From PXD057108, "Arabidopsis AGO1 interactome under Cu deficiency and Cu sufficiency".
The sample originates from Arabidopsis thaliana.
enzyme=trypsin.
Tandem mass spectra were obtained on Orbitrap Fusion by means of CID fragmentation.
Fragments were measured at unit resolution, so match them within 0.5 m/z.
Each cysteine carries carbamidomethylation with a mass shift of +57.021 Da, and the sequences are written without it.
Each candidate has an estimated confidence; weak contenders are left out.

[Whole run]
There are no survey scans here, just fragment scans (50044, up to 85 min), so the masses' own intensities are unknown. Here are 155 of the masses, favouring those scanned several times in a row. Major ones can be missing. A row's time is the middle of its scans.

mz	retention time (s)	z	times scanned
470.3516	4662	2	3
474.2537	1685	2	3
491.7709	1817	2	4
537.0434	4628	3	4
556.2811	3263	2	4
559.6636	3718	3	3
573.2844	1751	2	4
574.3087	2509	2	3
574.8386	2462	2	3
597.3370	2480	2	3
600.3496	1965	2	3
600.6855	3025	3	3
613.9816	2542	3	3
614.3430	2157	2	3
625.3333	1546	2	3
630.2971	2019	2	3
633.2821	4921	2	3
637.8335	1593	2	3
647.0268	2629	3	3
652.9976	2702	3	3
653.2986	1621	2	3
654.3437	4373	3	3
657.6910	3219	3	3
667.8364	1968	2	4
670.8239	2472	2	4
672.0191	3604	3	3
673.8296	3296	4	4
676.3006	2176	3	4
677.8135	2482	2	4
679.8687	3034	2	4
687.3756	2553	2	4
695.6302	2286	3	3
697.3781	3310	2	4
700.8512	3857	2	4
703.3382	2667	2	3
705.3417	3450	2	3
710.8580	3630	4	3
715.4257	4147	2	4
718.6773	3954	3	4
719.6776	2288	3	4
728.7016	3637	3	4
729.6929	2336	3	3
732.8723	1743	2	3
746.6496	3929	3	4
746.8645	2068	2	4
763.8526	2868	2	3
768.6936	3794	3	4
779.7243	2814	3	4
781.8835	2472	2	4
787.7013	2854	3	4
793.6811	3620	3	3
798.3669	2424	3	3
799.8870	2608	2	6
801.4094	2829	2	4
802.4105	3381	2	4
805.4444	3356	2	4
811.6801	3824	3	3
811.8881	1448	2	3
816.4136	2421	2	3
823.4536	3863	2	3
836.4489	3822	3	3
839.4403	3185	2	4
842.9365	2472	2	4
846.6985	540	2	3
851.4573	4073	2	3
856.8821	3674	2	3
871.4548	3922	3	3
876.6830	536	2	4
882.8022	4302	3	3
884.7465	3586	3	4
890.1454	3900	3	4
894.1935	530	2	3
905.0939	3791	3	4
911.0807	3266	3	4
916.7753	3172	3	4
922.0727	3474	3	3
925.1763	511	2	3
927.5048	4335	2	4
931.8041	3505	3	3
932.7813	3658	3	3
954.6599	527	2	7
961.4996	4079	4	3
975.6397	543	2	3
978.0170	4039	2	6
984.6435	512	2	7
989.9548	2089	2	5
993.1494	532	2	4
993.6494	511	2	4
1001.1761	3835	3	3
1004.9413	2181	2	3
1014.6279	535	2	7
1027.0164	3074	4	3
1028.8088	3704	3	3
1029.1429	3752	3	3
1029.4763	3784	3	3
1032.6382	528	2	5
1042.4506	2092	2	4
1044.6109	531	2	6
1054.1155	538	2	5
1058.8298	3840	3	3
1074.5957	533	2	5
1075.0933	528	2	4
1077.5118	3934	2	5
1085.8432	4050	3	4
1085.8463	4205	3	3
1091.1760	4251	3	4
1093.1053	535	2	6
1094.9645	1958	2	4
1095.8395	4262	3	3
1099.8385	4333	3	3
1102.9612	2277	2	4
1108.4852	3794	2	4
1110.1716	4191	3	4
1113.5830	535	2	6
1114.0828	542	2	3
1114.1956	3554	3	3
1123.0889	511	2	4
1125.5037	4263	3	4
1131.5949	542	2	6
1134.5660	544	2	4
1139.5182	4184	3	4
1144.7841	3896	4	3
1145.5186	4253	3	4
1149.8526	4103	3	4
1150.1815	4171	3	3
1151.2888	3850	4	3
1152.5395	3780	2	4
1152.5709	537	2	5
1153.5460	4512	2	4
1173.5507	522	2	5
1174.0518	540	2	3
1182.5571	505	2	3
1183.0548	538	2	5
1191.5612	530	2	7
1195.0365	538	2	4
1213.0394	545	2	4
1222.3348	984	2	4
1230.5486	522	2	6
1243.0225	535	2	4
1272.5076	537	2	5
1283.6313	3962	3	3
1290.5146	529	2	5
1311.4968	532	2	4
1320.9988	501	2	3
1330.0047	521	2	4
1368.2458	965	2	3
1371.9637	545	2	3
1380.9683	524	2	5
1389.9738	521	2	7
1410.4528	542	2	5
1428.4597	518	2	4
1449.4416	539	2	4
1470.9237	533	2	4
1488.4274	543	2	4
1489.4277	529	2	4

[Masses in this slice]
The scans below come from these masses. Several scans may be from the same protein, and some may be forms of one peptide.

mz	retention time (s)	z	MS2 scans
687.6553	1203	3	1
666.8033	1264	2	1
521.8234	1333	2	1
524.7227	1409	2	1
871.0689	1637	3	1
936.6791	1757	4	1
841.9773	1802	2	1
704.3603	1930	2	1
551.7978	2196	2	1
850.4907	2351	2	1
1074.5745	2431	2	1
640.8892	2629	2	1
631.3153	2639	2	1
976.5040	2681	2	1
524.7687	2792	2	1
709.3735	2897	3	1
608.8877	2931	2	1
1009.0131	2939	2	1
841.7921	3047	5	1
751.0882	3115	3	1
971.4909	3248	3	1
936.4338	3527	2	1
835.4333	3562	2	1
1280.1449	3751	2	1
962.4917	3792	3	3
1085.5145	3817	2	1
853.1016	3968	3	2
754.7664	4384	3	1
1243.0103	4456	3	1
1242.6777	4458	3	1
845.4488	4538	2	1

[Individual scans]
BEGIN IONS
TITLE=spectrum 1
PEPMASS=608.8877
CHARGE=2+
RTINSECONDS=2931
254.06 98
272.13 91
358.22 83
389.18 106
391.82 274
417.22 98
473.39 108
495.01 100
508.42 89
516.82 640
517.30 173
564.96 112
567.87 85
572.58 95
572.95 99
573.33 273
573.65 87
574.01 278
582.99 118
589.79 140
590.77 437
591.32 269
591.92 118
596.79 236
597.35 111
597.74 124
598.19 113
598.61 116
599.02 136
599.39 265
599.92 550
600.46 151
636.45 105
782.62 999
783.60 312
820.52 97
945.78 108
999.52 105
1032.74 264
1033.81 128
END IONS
What it could be:
1) ALSYPLKLIAK [99%]
Protein: Chaperonin 60 subunit beta 1, chloroplastic (CPN60B1, P21240) (or a close relative)
Marked peaks: 782.62 [y7]; 516.82 [y9++]; 599.92 [precursor-H2O++]; 783.60 [y7 isotope]; 391.82 [y7++]; 1032.74 [y9]; 1033.81 [y9 isotope]; 945.78 [y8]; 473.39 [y8++]; 999.52 [b9]; 417.22 [b4-H2O]; 572.58 [y5]; 272.13 [b3]

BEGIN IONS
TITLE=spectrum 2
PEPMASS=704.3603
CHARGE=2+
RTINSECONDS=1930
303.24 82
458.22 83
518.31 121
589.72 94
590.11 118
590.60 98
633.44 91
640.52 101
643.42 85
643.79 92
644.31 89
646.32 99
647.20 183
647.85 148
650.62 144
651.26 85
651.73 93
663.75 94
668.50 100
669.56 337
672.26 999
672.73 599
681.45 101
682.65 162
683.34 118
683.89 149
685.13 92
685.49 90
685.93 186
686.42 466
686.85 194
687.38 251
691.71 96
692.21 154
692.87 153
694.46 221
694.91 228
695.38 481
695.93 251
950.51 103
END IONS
What it could be:
1) IGGVMIM[+15.9949]GDRGTGK [85%]
2) something else [15%]
Protein: Magnesium-chelatase subunit ChlI-1, chloroplastic (CHLI1, P16127) (or a close relative)
Marked peaks: 695.38 [precursor-H2O++]; 647.85 [y13++]; 518.31 [y5]; 950.51 [y9]; 633.44 [y6]; 458.22 [b5]

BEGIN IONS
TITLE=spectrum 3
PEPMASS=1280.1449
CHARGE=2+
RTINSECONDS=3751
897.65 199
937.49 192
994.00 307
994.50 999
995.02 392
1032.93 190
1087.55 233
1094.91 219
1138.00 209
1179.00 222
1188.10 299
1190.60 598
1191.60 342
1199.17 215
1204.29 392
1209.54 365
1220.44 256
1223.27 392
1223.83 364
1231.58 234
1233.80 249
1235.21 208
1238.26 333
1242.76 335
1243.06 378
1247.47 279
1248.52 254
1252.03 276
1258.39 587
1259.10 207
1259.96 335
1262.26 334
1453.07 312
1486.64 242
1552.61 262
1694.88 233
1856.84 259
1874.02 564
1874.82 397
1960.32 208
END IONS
What it could be:
1) INMVDLPLGATEDRVCGTIDIEK [60%]
2) something else [40%]
Protein: Magnesium-chelatase subunit ChlI-1, chloroplastic (CHLI1, P16127) (or a close relative), if the peptide is right
Marked peaks: 994.50 [y18++]; 1190.60 [y10]; 1874.02 [y17]; 1874.82 [y17 isotope]; 1223.83 [y22++]; 1191.60 [y10 isotope]; 1856.84 [y17-NH3]; 937.49 [y17++]

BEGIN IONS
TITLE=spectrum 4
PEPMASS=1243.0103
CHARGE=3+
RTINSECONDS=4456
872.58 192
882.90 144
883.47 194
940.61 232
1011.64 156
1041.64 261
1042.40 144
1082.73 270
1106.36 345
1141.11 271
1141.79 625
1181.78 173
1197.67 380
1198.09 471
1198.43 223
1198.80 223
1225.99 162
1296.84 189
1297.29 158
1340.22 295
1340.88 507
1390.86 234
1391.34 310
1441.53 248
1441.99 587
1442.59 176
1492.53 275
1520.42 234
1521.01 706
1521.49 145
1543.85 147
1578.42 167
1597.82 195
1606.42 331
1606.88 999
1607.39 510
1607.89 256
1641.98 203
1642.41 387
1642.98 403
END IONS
What it could be:
1) TNDLAGDGTTTSVVLAQGFIAEGVKVVAAGANPVLITR via the M+1 peak [80%]
2) TNDLAGDGTTTSVVLAQ[+0.9840]GFIAEGVKVVAAGANPVLITR [10%]
The extra dalton could be deamidation or an isotope peak.
Protein: Chaperonin 60 subunit beta 1, chloroplastic (CPN60B1, P21240) (or a close relative)
Marked peaks for the first candidate: 1606.88 [y33++]; 1198.09 [y24++]; 1340.22 [y27++]; 1141.11 [y23++]; 1082.73 [y11]; 1041.64 [y21++]; 1441.53 [y29++]; 1520.42 [y31++]; 1390.86 [y28++ or y14-H2O]; 940.61 [y9]; 1641.98 [y34++]; 883.47 [y8]; 1296.84 [y26++]; 1181.78 [y12]; 1011.64 [y10]

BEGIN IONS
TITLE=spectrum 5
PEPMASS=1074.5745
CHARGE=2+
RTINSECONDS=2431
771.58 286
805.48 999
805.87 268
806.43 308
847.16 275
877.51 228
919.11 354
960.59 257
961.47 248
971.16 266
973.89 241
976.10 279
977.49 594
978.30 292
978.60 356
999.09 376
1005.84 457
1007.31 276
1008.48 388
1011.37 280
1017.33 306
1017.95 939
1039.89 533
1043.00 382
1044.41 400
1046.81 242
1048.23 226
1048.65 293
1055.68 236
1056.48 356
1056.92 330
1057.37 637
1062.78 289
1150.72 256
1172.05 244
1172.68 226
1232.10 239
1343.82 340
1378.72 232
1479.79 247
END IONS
What it could be:
1) VVLTKETSTIVGDGSTQDAVK [60%]
2) something else [40%]
Protein: Chaperonin 60 subunit beta 1, chloroplastic (CPN60B1, P21240), if the peptide is right
Marked peaks: 805.48 [y8]; 977.49 [y10]; 919.11 [y18++]; 1343.82 [b13]; 978.30 [y10 isotope]; 771.58 [b7]; 1055.68 [b10-NH3]; 1172.68 [y12-NH3]

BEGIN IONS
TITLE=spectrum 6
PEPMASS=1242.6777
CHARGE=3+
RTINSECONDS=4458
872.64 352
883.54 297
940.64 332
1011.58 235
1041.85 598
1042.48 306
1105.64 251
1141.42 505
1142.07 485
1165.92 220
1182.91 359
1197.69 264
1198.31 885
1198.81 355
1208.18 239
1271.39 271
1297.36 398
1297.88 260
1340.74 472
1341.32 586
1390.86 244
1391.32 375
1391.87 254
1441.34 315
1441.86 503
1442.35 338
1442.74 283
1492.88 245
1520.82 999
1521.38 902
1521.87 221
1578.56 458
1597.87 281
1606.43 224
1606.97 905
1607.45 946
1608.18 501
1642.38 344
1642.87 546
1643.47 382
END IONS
What it could be:
1) TNDLAGDGTTTSVVLAQGFIAEGVKVVAAGANPVLITR [90%]
Protein: Chaperonin 60 subunit beta 1, chloroplastic (CPN60B1, P21240) (or a close relative)
Marked peaks: 1520.82 [y31++]; 1041.85 [y21++]; 1141.42 [y23++]; 1340.74 [y27++]; 1642.38 [y34++]; 940.64 [y9]; 1441.34 [y29++]; 883.54 [y8]; 1597.87 [y33-NH3++ or y33-H2O++]; 1197.69 [y24++]; 1391.87 [y14-NH3]; 1105.64 [y22++]; 1390.86 [y28++ or y14-H2O]; 1011.58 [y10]; 1606.43 [y33++]

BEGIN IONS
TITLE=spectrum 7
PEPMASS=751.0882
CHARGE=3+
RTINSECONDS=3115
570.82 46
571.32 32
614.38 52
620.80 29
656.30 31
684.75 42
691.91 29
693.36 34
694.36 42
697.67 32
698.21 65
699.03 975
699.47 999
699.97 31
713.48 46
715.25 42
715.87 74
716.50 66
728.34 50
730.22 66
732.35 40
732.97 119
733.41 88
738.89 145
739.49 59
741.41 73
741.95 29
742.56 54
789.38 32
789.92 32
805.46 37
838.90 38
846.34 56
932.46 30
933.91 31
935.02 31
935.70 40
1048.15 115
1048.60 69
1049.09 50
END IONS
What it could be:
1) GVPEQMEIKVPSDKVGVIIGR [90%]
Protein: KH domain-containing protein (At1g33680, Q0WLY0)
Marked peaks: 699.47 [y19+++]; 1048.15 [y19++]; 614.38 [y6]; 713.48 [y7]

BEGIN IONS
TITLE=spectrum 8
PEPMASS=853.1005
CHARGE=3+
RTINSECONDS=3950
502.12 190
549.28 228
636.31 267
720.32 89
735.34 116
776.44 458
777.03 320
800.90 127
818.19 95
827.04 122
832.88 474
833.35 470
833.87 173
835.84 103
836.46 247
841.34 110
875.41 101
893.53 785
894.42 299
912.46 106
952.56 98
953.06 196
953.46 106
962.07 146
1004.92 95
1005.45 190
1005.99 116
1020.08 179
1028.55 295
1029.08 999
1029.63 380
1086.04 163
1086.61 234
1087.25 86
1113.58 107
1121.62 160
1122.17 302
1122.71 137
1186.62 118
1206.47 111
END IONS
What it could be:
1) DAEADPSSALRPVEIIGTVSCIEK [99%]
Protein: KH domain-containing protein (At1g33680, Q0WLY0)
Marked peaks: 893.53 [y8]; 832.88 [b16++]; 776.44 [b15++]; 894.42 [y8 isotope]; 1028.55 [y19++]; 636.31 [y5]; 836.46 [y7]; 549.28 [y4]; 502.12 [b5]; 1086.04 [y20++]; 1121.62 [y21++]; 800.90 [y14++]; 735.34 [y6]; 1113.58 [b11]; 912.46 [b18++]; 875.41 [y8-H2O]; 952.56 [b19-H2O++]; 1004.92 [b20++]; 720.32 [b14++]

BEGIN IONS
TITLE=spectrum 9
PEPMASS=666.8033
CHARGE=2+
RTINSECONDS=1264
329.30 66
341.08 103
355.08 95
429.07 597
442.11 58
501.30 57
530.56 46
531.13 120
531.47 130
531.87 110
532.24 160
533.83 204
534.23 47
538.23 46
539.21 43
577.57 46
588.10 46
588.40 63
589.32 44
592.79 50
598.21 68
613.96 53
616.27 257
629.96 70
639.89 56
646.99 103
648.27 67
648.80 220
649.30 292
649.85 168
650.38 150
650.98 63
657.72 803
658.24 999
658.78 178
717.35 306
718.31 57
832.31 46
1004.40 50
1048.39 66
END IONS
What it could be:
1) QRSEDEMQPGR [99%]
Protein: Eukaryotic translation initiation factor 4B2 (EIF4B2, Q9SAD7)
Marked peaks: 658.24 [precursor-H2O++]; 717.35 [y6]; 616.27 [b5]; 355.08 [b3-NH3]; 598.21 [b5-H2O]; 329.30 [y3]; 1048.39 [y9]; 588.40 [y5]; 501.30 [b4]; 718.31 [y6 isotope]; 1004.40 [b8]; 832.31 [y7]

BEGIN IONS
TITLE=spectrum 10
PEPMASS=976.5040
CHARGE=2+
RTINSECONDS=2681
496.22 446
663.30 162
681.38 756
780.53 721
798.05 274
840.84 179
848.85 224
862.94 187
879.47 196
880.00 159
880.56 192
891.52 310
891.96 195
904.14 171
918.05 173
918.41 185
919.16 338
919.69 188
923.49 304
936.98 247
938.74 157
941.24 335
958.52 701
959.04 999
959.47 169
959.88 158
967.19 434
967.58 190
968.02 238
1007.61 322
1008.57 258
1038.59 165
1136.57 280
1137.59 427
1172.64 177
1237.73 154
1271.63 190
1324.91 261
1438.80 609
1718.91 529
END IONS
What it could be:
1) VATEINSTEQVVGKFDSK [99%]
Protein: Magnesium-chelatase subunit ChlI-1, chloroplastic (CHLI1, P16127)
Marked peaks: 681.38 [y6]; 780.53 [y7]; 1438.80 [y13]; 1718.91 [b16]; 496.22 [y4]; 967.19 [precursor-H2O++]; 1007.61 [y9]; 891.52 [y16++]; 1136.57 [y10]; 1324.91 [y12]; 1008.57 [y9 isotope]; 879.47 [y8]; 1271.63 [b12]; 840.84 [y15++]; 1172.64 [b11]; 918.05 [y17-H2O++]; 663.30 [y6-H2O or y12++]; 1237.73 [y11]

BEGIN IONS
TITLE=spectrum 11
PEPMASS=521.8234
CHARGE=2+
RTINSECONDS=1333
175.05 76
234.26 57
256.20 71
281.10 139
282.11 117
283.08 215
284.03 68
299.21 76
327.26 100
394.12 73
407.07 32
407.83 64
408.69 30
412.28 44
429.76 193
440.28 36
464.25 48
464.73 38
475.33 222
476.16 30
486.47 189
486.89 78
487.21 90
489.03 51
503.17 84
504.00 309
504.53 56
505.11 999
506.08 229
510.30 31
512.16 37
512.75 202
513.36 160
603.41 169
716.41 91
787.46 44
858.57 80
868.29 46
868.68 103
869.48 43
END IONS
What it could be:
1) ALAALKGKDR [99%]
Protein: Magnesium-chelatase subunit ChlI-1, chloroplastic (CHLI1, P16127)
Marked peaks: 475.33 [y4]; 512.75 [precursor-H2O++]; 429.76 [y8++]; 486.47 [y9++]; 603.41 [y5]; 868.68 [b9]; 327.26 [b4]; 716.41 [y6]; 858.57 [y8]; 175.05 [y1]; 299.21 [a4]; 256.20 [b3]; 787.46 [y7]; 869.48 [b9 isotope]; 440.28 [b5]; 476.16 [y4 isotope]

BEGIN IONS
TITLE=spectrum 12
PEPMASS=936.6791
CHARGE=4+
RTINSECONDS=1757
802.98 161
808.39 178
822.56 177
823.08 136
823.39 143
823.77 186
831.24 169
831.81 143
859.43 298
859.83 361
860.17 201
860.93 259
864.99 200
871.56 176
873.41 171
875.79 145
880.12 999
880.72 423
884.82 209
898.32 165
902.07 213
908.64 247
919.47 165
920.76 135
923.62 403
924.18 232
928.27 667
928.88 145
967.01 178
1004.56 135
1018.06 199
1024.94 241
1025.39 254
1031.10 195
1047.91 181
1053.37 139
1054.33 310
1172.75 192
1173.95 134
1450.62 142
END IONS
What it could be:
1) EVNGSVSHDEIGDESKEVNGGSTHKEVDDTQSTTR [90%]
Protein: KH domain-containing protein (At1g33680, Q0WLY0)
Marked peaks: 923.62 [y8]; 859.83 [y24+++ or y16++]; 1054.33 [b10]; 1018.06 [b29+++]; 1031.10 [y19++]; 1172.75 [y33+++]; 808.39 [y7]; 1450.62 [b14-H2O]; 1004.56 [b19-H2O++ or y9-H2O]

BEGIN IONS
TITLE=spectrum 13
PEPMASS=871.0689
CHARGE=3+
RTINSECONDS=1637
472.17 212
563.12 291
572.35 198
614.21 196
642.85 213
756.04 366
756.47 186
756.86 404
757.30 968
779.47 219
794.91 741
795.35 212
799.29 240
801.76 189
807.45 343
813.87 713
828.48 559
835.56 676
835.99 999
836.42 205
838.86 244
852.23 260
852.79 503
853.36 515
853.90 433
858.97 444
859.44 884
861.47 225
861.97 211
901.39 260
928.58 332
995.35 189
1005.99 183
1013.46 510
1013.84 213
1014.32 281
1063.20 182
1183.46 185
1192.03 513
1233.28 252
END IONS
What it could be:
1) EVNGSVSHDEIGDESKEVNGGSTHK [90%]
Protein: KH domain-containing protein (At1g33680, Q0WLY0)
Marked peaks: 757.30 [y22+++]; 828.48 [y24+++]; 1192.03 [y23++]; 1013.46 [y19++ or b19++]; 928.58 [y9]; 563.12 [y16+++]; 901.39 [y17++]; 1233.28 [b24++]; 799.29 [y8]; 779.47 [y15++]; 472.17 [y4]; 795.35 [y23+++]; 572.35 [y11++]; 1063.20 [y20++]

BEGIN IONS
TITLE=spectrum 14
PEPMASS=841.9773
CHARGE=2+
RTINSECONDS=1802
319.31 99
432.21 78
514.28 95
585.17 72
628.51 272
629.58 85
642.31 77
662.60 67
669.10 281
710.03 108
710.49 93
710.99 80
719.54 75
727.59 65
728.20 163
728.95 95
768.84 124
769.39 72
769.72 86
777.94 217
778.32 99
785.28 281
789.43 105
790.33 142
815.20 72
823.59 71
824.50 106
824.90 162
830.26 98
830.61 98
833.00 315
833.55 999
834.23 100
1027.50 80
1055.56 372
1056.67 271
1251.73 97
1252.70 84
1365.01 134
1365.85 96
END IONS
What it could be:
1) ERVEKGEQVPVIATK [99%]
Protein: Magnesium-chelatase subunit ChlI-1, chloroplastic (CHLI1, P16127)
Marked peaks: 1055.56 [b9]; 833.00 [precursor-H2O++]; 628.51 [y6]; 1056.67 [b9 isotope]; 777.94 [y14++]; 1365.01 [b12]; 319.31 [y3]; 1251.73 [b11]; 1365.85 [b12 isotope]; 514.28 [b4]; 710.49 [y7-NH3]; 629.58 [y6 isotope]; 1252.70 [b11 isotope]; 432.21 [y4]; 642.31 [b5]; 727.59 [y7]

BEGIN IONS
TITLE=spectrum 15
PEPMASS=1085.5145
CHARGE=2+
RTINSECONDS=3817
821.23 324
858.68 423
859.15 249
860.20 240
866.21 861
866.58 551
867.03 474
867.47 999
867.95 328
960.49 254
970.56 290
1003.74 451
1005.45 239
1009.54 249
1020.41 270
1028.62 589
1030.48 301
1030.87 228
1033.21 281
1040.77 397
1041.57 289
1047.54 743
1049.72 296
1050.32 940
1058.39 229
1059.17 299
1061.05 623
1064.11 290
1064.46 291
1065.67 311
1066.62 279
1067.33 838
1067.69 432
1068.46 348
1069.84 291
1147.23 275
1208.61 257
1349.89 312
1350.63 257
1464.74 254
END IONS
What it could be: not identified

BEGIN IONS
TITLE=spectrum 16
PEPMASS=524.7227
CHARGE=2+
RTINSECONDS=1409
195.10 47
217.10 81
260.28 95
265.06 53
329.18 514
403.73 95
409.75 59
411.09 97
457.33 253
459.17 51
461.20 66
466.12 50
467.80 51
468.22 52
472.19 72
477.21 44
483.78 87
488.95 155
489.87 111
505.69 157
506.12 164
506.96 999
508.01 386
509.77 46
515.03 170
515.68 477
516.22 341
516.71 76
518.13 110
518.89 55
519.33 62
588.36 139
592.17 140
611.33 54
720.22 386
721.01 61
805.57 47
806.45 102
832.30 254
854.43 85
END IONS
Relative to scan 9, the neutral mass is about 284.16 Da lighter. The peaks in common include scan 9's y3, y5 and y7. Shifted by that mass: that scan's b4 to 217.10 (b2 here), b8 to 720.22 (b6 here).
What it could be:
1) SEDEMQPGR [99%]
Protein: Eukaryotic translation initiation factor 4B2 (EIF4B2, Q9SAD7)
Marked peaks: 329.18 [y3]; 515.68 [precursor-H2O++]; 720.22 [b6]; 832.30 [y7]; 457.33 [y4]; 592.17 [b5]; 588.36 [y5]; 217.10 [b2]; 472.19 [y8-H2O++]; 461.20 [b4]

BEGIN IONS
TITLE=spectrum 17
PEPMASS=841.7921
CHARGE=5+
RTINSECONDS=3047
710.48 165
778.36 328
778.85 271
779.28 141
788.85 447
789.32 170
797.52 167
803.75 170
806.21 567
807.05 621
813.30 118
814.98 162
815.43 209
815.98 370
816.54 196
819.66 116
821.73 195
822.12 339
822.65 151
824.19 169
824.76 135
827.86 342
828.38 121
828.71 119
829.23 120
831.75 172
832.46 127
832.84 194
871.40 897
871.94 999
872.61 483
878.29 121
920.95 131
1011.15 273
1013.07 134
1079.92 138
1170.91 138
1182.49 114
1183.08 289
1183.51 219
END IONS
What it could be:
1) KLENLESEILEQQHAGSIDNDVSVDDDKNASDYCQPK via the M+1 peak [45%]
2) KLEN[+0.9840]LESEILEQQHAGSIDNDVSVDDDKNASDYCQPK [5%]
3) something else [50%]
The extra dalton could be deamidation or an isotope peak.
Protein: KH domain-containing protein (At1g33680, Q0WLY0), if the peptide is right
Marked peaks for the first candidate: 871.40 [y15++]; 788.85 [b21+++]; 827.86 [y14++]; 822.12 [b22+++]; 778.36 [y13++ or b13++]; 814.98 [y22+++]; 1182.49 [b21++]

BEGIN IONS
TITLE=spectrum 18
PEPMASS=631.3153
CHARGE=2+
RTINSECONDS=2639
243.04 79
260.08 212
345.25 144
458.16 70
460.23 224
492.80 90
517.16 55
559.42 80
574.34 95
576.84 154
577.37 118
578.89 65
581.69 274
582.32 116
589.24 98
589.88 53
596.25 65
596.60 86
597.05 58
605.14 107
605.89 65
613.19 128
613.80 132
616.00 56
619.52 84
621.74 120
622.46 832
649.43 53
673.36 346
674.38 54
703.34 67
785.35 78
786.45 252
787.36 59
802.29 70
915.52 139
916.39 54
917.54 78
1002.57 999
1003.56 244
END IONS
What it could be:
1) VCSELNVDGLR [99%]
Protein: Magnesium-chelatase subunit ChlI-1, chloroplastic (CHLI1, P16127)
Marked peaks: 1002.57 [y9]; 622.46 [precursor-H2O++]; 673.36 [y6]; 581.69 [y10++]; 786.45 [y7]; 1003.56 [y9 isotope]; 460.23 [y4]; 260.08 [b2]; 345.25 [y3]; 915.52 [y8]; 589.24 [b5]; 492.80 [y9-H2O++]; 559.42 [y5]; 243.04 [b2-NH3]; 785.35 [b7-NH3]; 917.54 [b8]; 458.16 [b4-H2O]; 802.29 [b7]; 703.34 [b6]; 787.36 [y7 isotope]; 674.38 [y6 isotope]; 916.39 [y8 isotope]

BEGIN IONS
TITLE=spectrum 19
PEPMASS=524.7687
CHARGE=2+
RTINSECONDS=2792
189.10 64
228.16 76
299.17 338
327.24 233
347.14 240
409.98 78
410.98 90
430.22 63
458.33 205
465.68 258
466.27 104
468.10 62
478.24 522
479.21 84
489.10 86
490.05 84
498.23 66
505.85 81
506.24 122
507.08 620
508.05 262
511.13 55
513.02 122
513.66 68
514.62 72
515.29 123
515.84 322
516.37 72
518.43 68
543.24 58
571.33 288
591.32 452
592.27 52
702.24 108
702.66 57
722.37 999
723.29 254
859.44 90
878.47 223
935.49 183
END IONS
What it could be:
1) IGGVMIMGDR [99%]
Protein: Magnesium-chelatase subunit ChlI-1, chloroplastic (CHLI1, P16127) (or a close relative)
Marked peaks: 722.37 [y6]; 478.24 [y4]; 591.32 [y5]; 299.17 [a4]; 515.84 [precursor-H2O++]; 571.33 [b6]; 723.29 [y6 isotope]; 347.14 [y3]; 327.24 [b4]; 878.47 [y8]; 458.33 [b5]; 935.49 [y9]; 479.21 [y4 isotope]; 228.16 [b3]; 430.22 [a5]; 592.27 [y5 isotope]

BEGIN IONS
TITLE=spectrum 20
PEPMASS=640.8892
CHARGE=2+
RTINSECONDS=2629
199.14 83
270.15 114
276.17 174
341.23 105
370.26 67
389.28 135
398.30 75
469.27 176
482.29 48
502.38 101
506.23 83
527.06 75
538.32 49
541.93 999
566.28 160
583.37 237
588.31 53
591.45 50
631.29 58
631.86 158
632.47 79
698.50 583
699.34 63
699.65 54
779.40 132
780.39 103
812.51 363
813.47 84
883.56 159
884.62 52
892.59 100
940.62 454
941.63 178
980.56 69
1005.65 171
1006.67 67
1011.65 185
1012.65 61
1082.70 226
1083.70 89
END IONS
Relative to scan 6, the neutral mass is about 2445.25 Da lighter. The peaks in common include that scan's y8, y9 and y10.
What it could be:
1) VVAAGANPVLITR [99%]
Protein: Chaperonin 60 subunit beta 1, chloroplastic (CPN60B1, P21240) (or a close relative)
Marked peaks: 541.93 [y11++]; 698.50 [y6]; 940.62 [y9]; 812.51 [y7]; 583.37 [b7]; 1082.70 [y11]; 1011.65 [y10]; 941.63 [y9 isotope]; 469.27 [b6]; 276.17 [y2]; 1005.65 [b11]; 566.28 [b7-NH3]; 883.56 [y8]; 631.86 [precursor-H2O++]; 389.28 [y3]; 779.40 [b9]; 270.15 [b3]; 341.23 [b4]; 502.38 [y4]; 892.59 [b10]; 1083.70 [y11 isotope]; 813.47 [y7 isotope]; 199.14 [b2]; 506.23 [y10++]; 398.30 [b5]; 370.26 [a5]; 1006.67 [b11 isotope]; 699.34 [y6 isotope]; 1012.65 [y10 isotope]; 884.62 [y8 isotope]; 591.45 [y12++]

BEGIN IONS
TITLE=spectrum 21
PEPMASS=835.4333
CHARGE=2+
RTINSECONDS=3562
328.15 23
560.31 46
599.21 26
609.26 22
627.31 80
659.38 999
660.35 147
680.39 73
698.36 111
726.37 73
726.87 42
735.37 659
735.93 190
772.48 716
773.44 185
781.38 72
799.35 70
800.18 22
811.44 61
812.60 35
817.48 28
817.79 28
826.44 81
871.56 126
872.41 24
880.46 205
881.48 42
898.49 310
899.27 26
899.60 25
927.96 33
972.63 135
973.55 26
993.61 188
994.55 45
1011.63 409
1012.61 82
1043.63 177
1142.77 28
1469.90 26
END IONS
What it could be:
1) VTPDDVATVIPNCLR [99%]
Protein: Magnesium-chelatase subunit ChlI-1, chloroplastic (CHLI1, P16127)
Marked peaks: 659.38 [y5]; 772.48 [y6]; 735.37 [y13++]; 1011.63 [b10]; 898.49 [b9]; 880.46 [b9-H2O]; 993.61 [b10-H2O]; 773.44 [y6 isotope]; 1043.63 [y9]; 660.35 [y5 isotope]; 972.63 [y8]; 871.56 [y7]; 698.36 [b7]; 1012.61 [b10 isotope]; 826.44 [precursor-H2O++]; 627.31 [b6]; 726.37 [y13-H2O++]; 680.39 [b7-H2O]; 781.38 [b8-H2O]; 799.35 [b8]; 994.55 [b10-H2O isotope]; 1142.77 [y10]; 973.55 [y8 isotope]; 1469.90 [y13]; 599.21 [a6]; 872.41 [y7 isotope]; 800.18 [b8 isotope]; 609.26 [b6-H2O]

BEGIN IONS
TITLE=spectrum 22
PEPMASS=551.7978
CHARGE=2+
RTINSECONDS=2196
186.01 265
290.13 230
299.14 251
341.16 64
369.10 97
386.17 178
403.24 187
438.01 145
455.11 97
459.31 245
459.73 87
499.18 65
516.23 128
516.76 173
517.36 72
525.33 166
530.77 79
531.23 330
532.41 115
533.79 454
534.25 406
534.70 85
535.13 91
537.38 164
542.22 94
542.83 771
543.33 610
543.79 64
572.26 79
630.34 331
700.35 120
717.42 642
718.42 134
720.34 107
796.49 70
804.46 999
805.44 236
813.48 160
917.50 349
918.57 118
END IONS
What it could be:
1) ANLSSVQIDR [99%]
Protein: Magnesium-chelatase subunit ChlI-1, chloroplastic (CHLI1, P16127)
Marked peaks: 804.46 [y7]; 542.83 [precursor-H2O++]; 717.42 [y6]; 917.50 [y8]; 630.34 [y5]; 531.23 [y4]; 186.01 [b2]; 299.14 [b3]; 459.31 [y8++]; 805.44 [y7 isotope]; 290.13 [y2]; 403.24 [y3]; 386.17 [b4]; 516.76 [y9++]; 813.48 [b8]; 718.42 [y6 isotope]; 700.35 [b7]; 918.57 [y8 isotope]; 532.41 [y4 isotope]; 455.11 [b5-H2O]; 369.10 [b4-NH3]; 572.26 [b6]; 796.49 [b8-NH3]

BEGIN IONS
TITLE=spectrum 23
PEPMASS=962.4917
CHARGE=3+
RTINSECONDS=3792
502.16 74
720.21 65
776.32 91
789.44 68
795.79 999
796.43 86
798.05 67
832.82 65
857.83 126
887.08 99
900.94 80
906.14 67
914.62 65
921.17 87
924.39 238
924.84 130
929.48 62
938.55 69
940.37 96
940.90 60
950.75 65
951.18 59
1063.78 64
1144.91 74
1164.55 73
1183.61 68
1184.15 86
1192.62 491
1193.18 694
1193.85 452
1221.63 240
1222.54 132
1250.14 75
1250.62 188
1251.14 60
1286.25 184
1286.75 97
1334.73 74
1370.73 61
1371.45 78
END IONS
Compared with scan 8, this peptide measures about 328.17 Da heavier. Recurring here: that scan's b5, b15++ and b16++. Moved by the same mass, divided by the ion's charge: that scan's y7 to 1164.55 (y10 here), y8 to 1221.63 (y11 here), y19++ to 1192.62 (y22++ here), y20++ to 1250.62 (y23++ here).
What it could be:
1) DAEADPSSALRPVEIIGTVSCIEKAEK [90%]
Protein: KH domain-containing protein (At1g33680, Q0WLY0)
Marked peaks: 795.79 [y22+++]; 1192.62 [y22++]; 1221.63 [y11]; 924.39 [y26+++]; 1250.62 [y23++]; 1222.54 [y11 isotope]; 857.83 [y24+++]; 887.08 [y16++]; 776.32 [b15++]; 1334.73 [y12]; 502.16 [b5]; 1164.55 [y10]; 1183.61 [y22-H2O++]; 832.82 [b16++]; 929.48 [a10]

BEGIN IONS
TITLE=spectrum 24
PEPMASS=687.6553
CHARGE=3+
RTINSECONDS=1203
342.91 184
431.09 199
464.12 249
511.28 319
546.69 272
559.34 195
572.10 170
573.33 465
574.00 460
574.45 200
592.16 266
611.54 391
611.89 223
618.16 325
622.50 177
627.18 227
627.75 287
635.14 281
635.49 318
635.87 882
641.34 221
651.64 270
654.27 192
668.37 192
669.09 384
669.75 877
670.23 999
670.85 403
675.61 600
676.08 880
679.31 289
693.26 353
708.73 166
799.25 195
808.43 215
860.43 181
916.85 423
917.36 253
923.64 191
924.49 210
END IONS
What it could be:
1) EVNGGSTHKEVDDTQSTTR [99%]
Protein: KH domain-containing protein (At1g33680, Q0WLY0)
Marked peaks: 916.85 [y17++]; 611.54 [y17+++]; 693.26 [y6]; 592.16 [y5]; 464.12 [y4]; 627.18 [b12++ or b7-H2O]; 808.43 [y7]; 799.25 [b15++]; 342.91 [b3]; 708.73 [y12++]

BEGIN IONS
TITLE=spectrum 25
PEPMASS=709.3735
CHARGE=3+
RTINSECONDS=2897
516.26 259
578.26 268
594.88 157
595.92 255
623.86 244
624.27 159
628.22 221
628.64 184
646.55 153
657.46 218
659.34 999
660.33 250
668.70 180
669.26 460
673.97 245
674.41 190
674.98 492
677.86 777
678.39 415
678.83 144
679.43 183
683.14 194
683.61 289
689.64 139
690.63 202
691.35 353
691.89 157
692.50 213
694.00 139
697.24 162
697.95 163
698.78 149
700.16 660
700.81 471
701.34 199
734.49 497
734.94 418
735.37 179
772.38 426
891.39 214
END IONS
What it could be:
1) GKDRVTPDDVATVIPNCLR [90%]
Protein: Magnesium-chelatase subunit ChlI-1, chloroplastic (CHLI1, P16127)
Marked peaks: 659.34 [y5]; 677.86 [b13++]; 734.49 [b14++]; 772.38 [y6]; 660.33 [y5 isotope]; 657.46 [b6]; 628.64 [b12++]

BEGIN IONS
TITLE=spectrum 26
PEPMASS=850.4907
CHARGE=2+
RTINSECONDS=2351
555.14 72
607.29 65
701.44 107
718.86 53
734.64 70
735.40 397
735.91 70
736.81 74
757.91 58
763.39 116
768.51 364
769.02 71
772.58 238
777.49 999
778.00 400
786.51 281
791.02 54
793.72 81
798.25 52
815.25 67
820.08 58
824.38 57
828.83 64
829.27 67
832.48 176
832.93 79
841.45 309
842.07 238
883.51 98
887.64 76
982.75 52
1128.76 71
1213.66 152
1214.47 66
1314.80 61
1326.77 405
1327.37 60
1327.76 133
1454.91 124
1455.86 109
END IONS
Against scan 22, this peptide measures about 597.39 Da heavier. Moved by the same mass, divided by the ion's charge: that scan's y2 to 887.64 (y7 here), y4 to 1128.76 (y9 here), y6 to 1314.80 (y11 here), y9++ to 815.25 (y14++ here).
What it could be:
1) ANLSSVQIDRELKVK [99%]
Protein: Magnesium-chelatase subunit ChlI-1, chloroplastic (CHLI1, P16127)
Marked peaks: 777.49 [b14++]; 1326.77 [b12]; 768.51 [b14-H2O++]; 841.45 [precursor-H2O++]; 772.58 [y6]; 1213.66 [b11]; 1454.91 [b13]; 1455.86 [b13 isotope]; 701.44 [y12++]; 887.64 [y7]; 1128.76 [y9]; 815.25 [y14++]; 1214.47 [b11 isotope]; 1314.80 [y11]; 982.75 [y8-H2O]

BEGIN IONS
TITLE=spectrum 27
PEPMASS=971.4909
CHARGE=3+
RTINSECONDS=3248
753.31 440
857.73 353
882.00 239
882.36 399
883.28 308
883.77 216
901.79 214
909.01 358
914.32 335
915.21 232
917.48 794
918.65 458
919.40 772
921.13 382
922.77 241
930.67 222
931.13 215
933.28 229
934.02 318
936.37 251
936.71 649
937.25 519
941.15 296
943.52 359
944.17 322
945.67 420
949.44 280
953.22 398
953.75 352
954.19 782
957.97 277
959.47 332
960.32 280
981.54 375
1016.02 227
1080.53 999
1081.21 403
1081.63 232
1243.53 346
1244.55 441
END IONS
What it could be:
1) KGVVTLEEGKSAENNLYVVEGMQFDR [90%]
Protein: Chaperonin 60 subunit beta 1, chloroplastic (CPN60B1, P21240) (or a close relative)
Marked peaks: 1080.53 [y9]; 936.71 [y16++]; 753.31 [y6]; 882.36 [y7]; 981.54 [y8]; 857.73 [y14++]; 1243.53 [y10]; 957.97 [b18-NH3++ or b18-H2O++]; 1016.02 [b19++]

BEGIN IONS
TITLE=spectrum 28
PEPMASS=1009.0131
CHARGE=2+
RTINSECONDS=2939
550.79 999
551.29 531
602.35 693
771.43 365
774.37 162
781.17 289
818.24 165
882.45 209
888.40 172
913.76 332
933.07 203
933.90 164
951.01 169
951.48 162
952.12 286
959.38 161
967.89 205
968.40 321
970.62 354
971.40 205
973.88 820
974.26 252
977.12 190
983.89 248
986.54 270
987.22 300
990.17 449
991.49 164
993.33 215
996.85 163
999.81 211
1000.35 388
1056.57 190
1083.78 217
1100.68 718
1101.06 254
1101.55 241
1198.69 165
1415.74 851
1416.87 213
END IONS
What it could be:
1) VCSELNVDGLRGDIVTNR [90%]
Protein: Magnesium-chelatase subunit ChlI-1, chloroplastic (CHLI1, P16127)
Marked peaks: 550.79 [y10++]; 1415.74 [b13]; 1100.68 [y10]; 602.35 [y5]; 1000.35 [precursor-H2O++]; 771.43 [y14++]; 974.26 [b9]; 1416.87 [b13 isotope]; 1198.69 [y11-NH3]; 774.37 [y7]

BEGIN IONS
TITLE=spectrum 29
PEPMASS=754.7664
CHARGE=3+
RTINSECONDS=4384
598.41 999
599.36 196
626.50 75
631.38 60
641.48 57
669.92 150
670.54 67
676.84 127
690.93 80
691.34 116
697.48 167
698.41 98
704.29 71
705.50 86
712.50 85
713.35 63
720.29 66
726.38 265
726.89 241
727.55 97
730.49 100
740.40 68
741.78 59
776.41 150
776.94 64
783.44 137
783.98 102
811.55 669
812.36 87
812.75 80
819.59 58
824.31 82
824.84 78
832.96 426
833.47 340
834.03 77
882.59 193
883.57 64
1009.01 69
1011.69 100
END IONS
What it could be:
1) AEKLINAVIAEVEAGGVPALAAR [90%]
Protein: KH domain-containing protein (At1g33680, Q0WLY0)
Marked peaks: 598.41 [y6]; 811.55 [y9]; 832.96 [b17++]; 726.38 [b14++]; 599.36 [y6 isotope]; 882.59 [y10]; 697.48 [y7]; 783.44 [b16++]; 1011.69 [y11]; 698.41 [y7 isotope]; 812.36 [y9 isotope]; 712.50 [y15++ or a7]; 690.93 [b13++]; 626.50 [b12++]; 740.40 [b7]; 883.57 [y10 isotope]; 641.48 [a6]

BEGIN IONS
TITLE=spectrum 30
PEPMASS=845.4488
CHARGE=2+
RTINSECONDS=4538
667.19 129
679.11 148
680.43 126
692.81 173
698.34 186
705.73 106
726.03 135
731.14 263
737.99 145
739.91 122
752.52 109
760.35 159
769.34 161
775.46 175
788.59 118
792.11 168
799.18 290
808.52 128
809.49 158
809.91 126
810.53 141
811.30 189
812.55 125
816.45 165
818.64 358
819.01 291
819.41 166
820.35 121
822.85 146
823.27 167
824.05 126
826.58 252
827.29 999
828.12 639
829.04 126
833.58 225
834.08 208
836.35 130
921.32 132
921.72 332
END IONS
What it could be:
1) VEPAVGAALLAMNFLSS [60%]
2) something else [40%]
Protein: N-acetyl-D-glucosamine kinase (F26G16.16, Q9S9P5), if the peptide is right
Marked peaks: 921.72 [b10]; 698.34 [y6]; 769.34 [y7]; 808.52 [b9]

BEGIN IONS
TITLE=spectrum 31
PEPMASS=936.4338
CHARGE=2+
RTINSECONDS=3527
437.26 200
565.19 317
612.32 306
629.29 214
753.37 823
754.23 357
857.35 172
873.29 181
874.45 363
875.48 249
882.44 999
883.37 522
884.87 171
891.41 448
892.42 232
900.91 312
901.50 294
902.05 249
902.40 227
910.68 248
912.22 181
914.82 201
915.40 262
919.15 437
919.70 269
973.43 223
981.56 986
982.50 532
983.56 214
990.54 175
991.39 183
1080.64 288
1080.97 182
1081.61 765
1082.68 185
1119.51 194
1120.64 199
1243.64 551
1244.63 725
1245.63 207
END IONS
Compared with scan 27, the neutral mass is about 1040.60 Da lighter. Shared peaks include that scan's y6, y7, y8, y9 and y10.
What it could be:
1) SAENNLYVVEGMQFDR [99%]
Protein: Chaperonin 60 subunit beta 1, chloroplastic (CPN60B1, P21240) (or a close relative)
Marked peaks: 882.44 [y7]; 981.56 [y8]; 753.37 [y6]; 1243.64 [y10]; 982.50 [y8 isotope]; 883.37 [y7 isotope]; 891.41 [b8]; 754.23 [y6 isotope]; 565.19 [y4]; 612.32 [b6-NH3]; 1080.64 [y9]; 892.42 [b8 isotope]; 973.43 [b9-NH3]; 629.29 [b6]; 437.26 [y3]; 1119.51 [b10]; 990.54 [b9]

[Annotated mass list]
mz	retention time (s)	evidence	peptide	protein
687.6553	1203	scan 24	EVNGGSTHKEVDDTQSTTR	KH domain-containing protein (Q0WLY0)
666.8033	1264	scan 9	QRSEDEMQPGR	EIF4B2
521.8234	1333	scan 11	ALAALKGKDR	CHLI1
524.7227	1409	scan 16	SEDEMQPGR	EIF4B2
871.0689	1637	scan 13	EVNGSVSHDEIGDESKEVNGGSTHK	KH domain-containing protein (Q0WLY0)
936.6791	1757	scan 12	EVNGSVSHDEIGDESKEVNGGSTHKEVDDTQSTTR	KH domain-containing protein (Q0WLY0)
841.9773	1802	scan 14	ERVEKGEQVPVIATK	CHLI1
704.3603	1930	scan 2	IGGVMIM[+15.9949]GDRGTGK	CHLI1 (or a close relative)
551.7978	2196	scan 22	ANLSSVQIDR	CHLI1
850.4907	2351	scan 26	ANLSSVQIDRELKVK	CHLI1
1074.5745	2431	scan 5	VVLTKETSTIVGDGSTQDAVK (uncertain)	CPN60B1, if the peptide is right
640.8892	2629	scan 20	VVAAGANPVLITR	CPN60B1 (or a close relative)
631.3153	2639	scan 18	VCSELNVDGLR	CHLI1
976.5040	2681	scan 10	VATEINSTEQVVGKFDSK	CHLI1
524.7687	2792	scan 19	IGGVMIMGDR	CHLI1 (or a close relative)
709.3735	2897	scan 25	GKDRVTPDDVATVIPNCLR	CHLI1
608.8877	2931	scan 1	ALSYPLKLIAK	CPN60B1 (or a close relative)
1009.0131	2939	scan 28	VCSELNVDGLRGDIVTNR	CHLI1
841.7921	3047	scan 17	KLENLESEILEQQHAGSIDNDVSVDDDKNASDYCQPK via the M+1 peak (only a guess)	KH domain-containing protein (Q0WLY0), if the peptide is right
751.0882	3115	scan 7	GVPEQMEIKVPSDKVGVIIGR	KH domain-containing protein (Q0WLY0)
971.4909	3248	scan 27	KGVVTLEEGKSAENNLYVVEGMQFDR	CPN60B1 (or a close relative)
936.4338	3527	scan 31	SAENNLYVVEGMQFDR	CPN60B1 (or a close relative)
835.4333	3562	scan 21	VTPDDVATVIPNCLR	CHLI1
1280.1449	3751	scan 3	INMVDLPLGATEDRVCGTIDIEK (uncertain)	CHLI1 (or a close relative), if the peptide is right
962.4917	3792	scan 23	DAEADPSSALRPVEIIGTVSCIEKAEK	KH domain-containing protein (Q0WLY0)
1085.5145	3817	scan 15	not assigned	-
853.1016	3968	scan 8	DAEADPSSALRPVEIIGTVSCIEK	KH domain-containing protein (Q0WLY0)
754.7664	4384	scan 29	AEKLINAVIAEVEAGGVPALAAR	KH domain-containing protein (Q0WLY0)
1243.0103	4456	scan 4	TNDLAGDGTTTSVVLAQGFIAEGVKVVAAGANPVLITR via the M+1 peak (uncertain)	CPN60B1 (or a close relative)
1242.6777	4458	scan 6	TNDLAGDGTTTSVVLAQGFIAEGVKVVAAGANPVLITR	CPN60B1 (or a close relative)
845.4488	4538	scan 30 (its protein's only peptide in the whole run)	VEPAVGAALLAMNFLSS (uncertain)	F26G16.16, if the peptide is right (rests on one peptide)

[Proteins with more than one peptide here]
- Scans 1, 4, 6, 20, 27 and 31: 5 peptides of Chaperonin 60 subunit beta 1, chloroplastic (CPN60B1, P21240). These scans cover residues 136-173, 226-251 and 502-512 of its 600 residues. Each could also come from a close relative. Scan 5 may belong here too.
- Scans 2, 10, 11, 14, 18, 19, 21, 22, 25, 26 and 28: 11 peptides of Magnesium-chelatase subunit ChlI-1, chloroplastic (CHLI1, P16127). These scans cover residues 64-81, 112-125, 163-177, 335-349, 353-370 and 374-398 of its 424 residues. 2 of the peptides could also come from a close relative. Scan 3 may belong here too.
- Scans 7, 8, 12, 13, 23, 24 and 29: 7 peptides of KH domain-containing protein (At1g33680, Q0WLY0). These scans cover residues 200-234 and 270-337 of its 763 residues. Scan 17 may belong here too.
- Scans 9 and 16: 2 peptides of Eukaryotic translation initiation factor 4B2 (EIF4B2, Q9SAD7). These scans cover residues 86-96 of its 549 residues.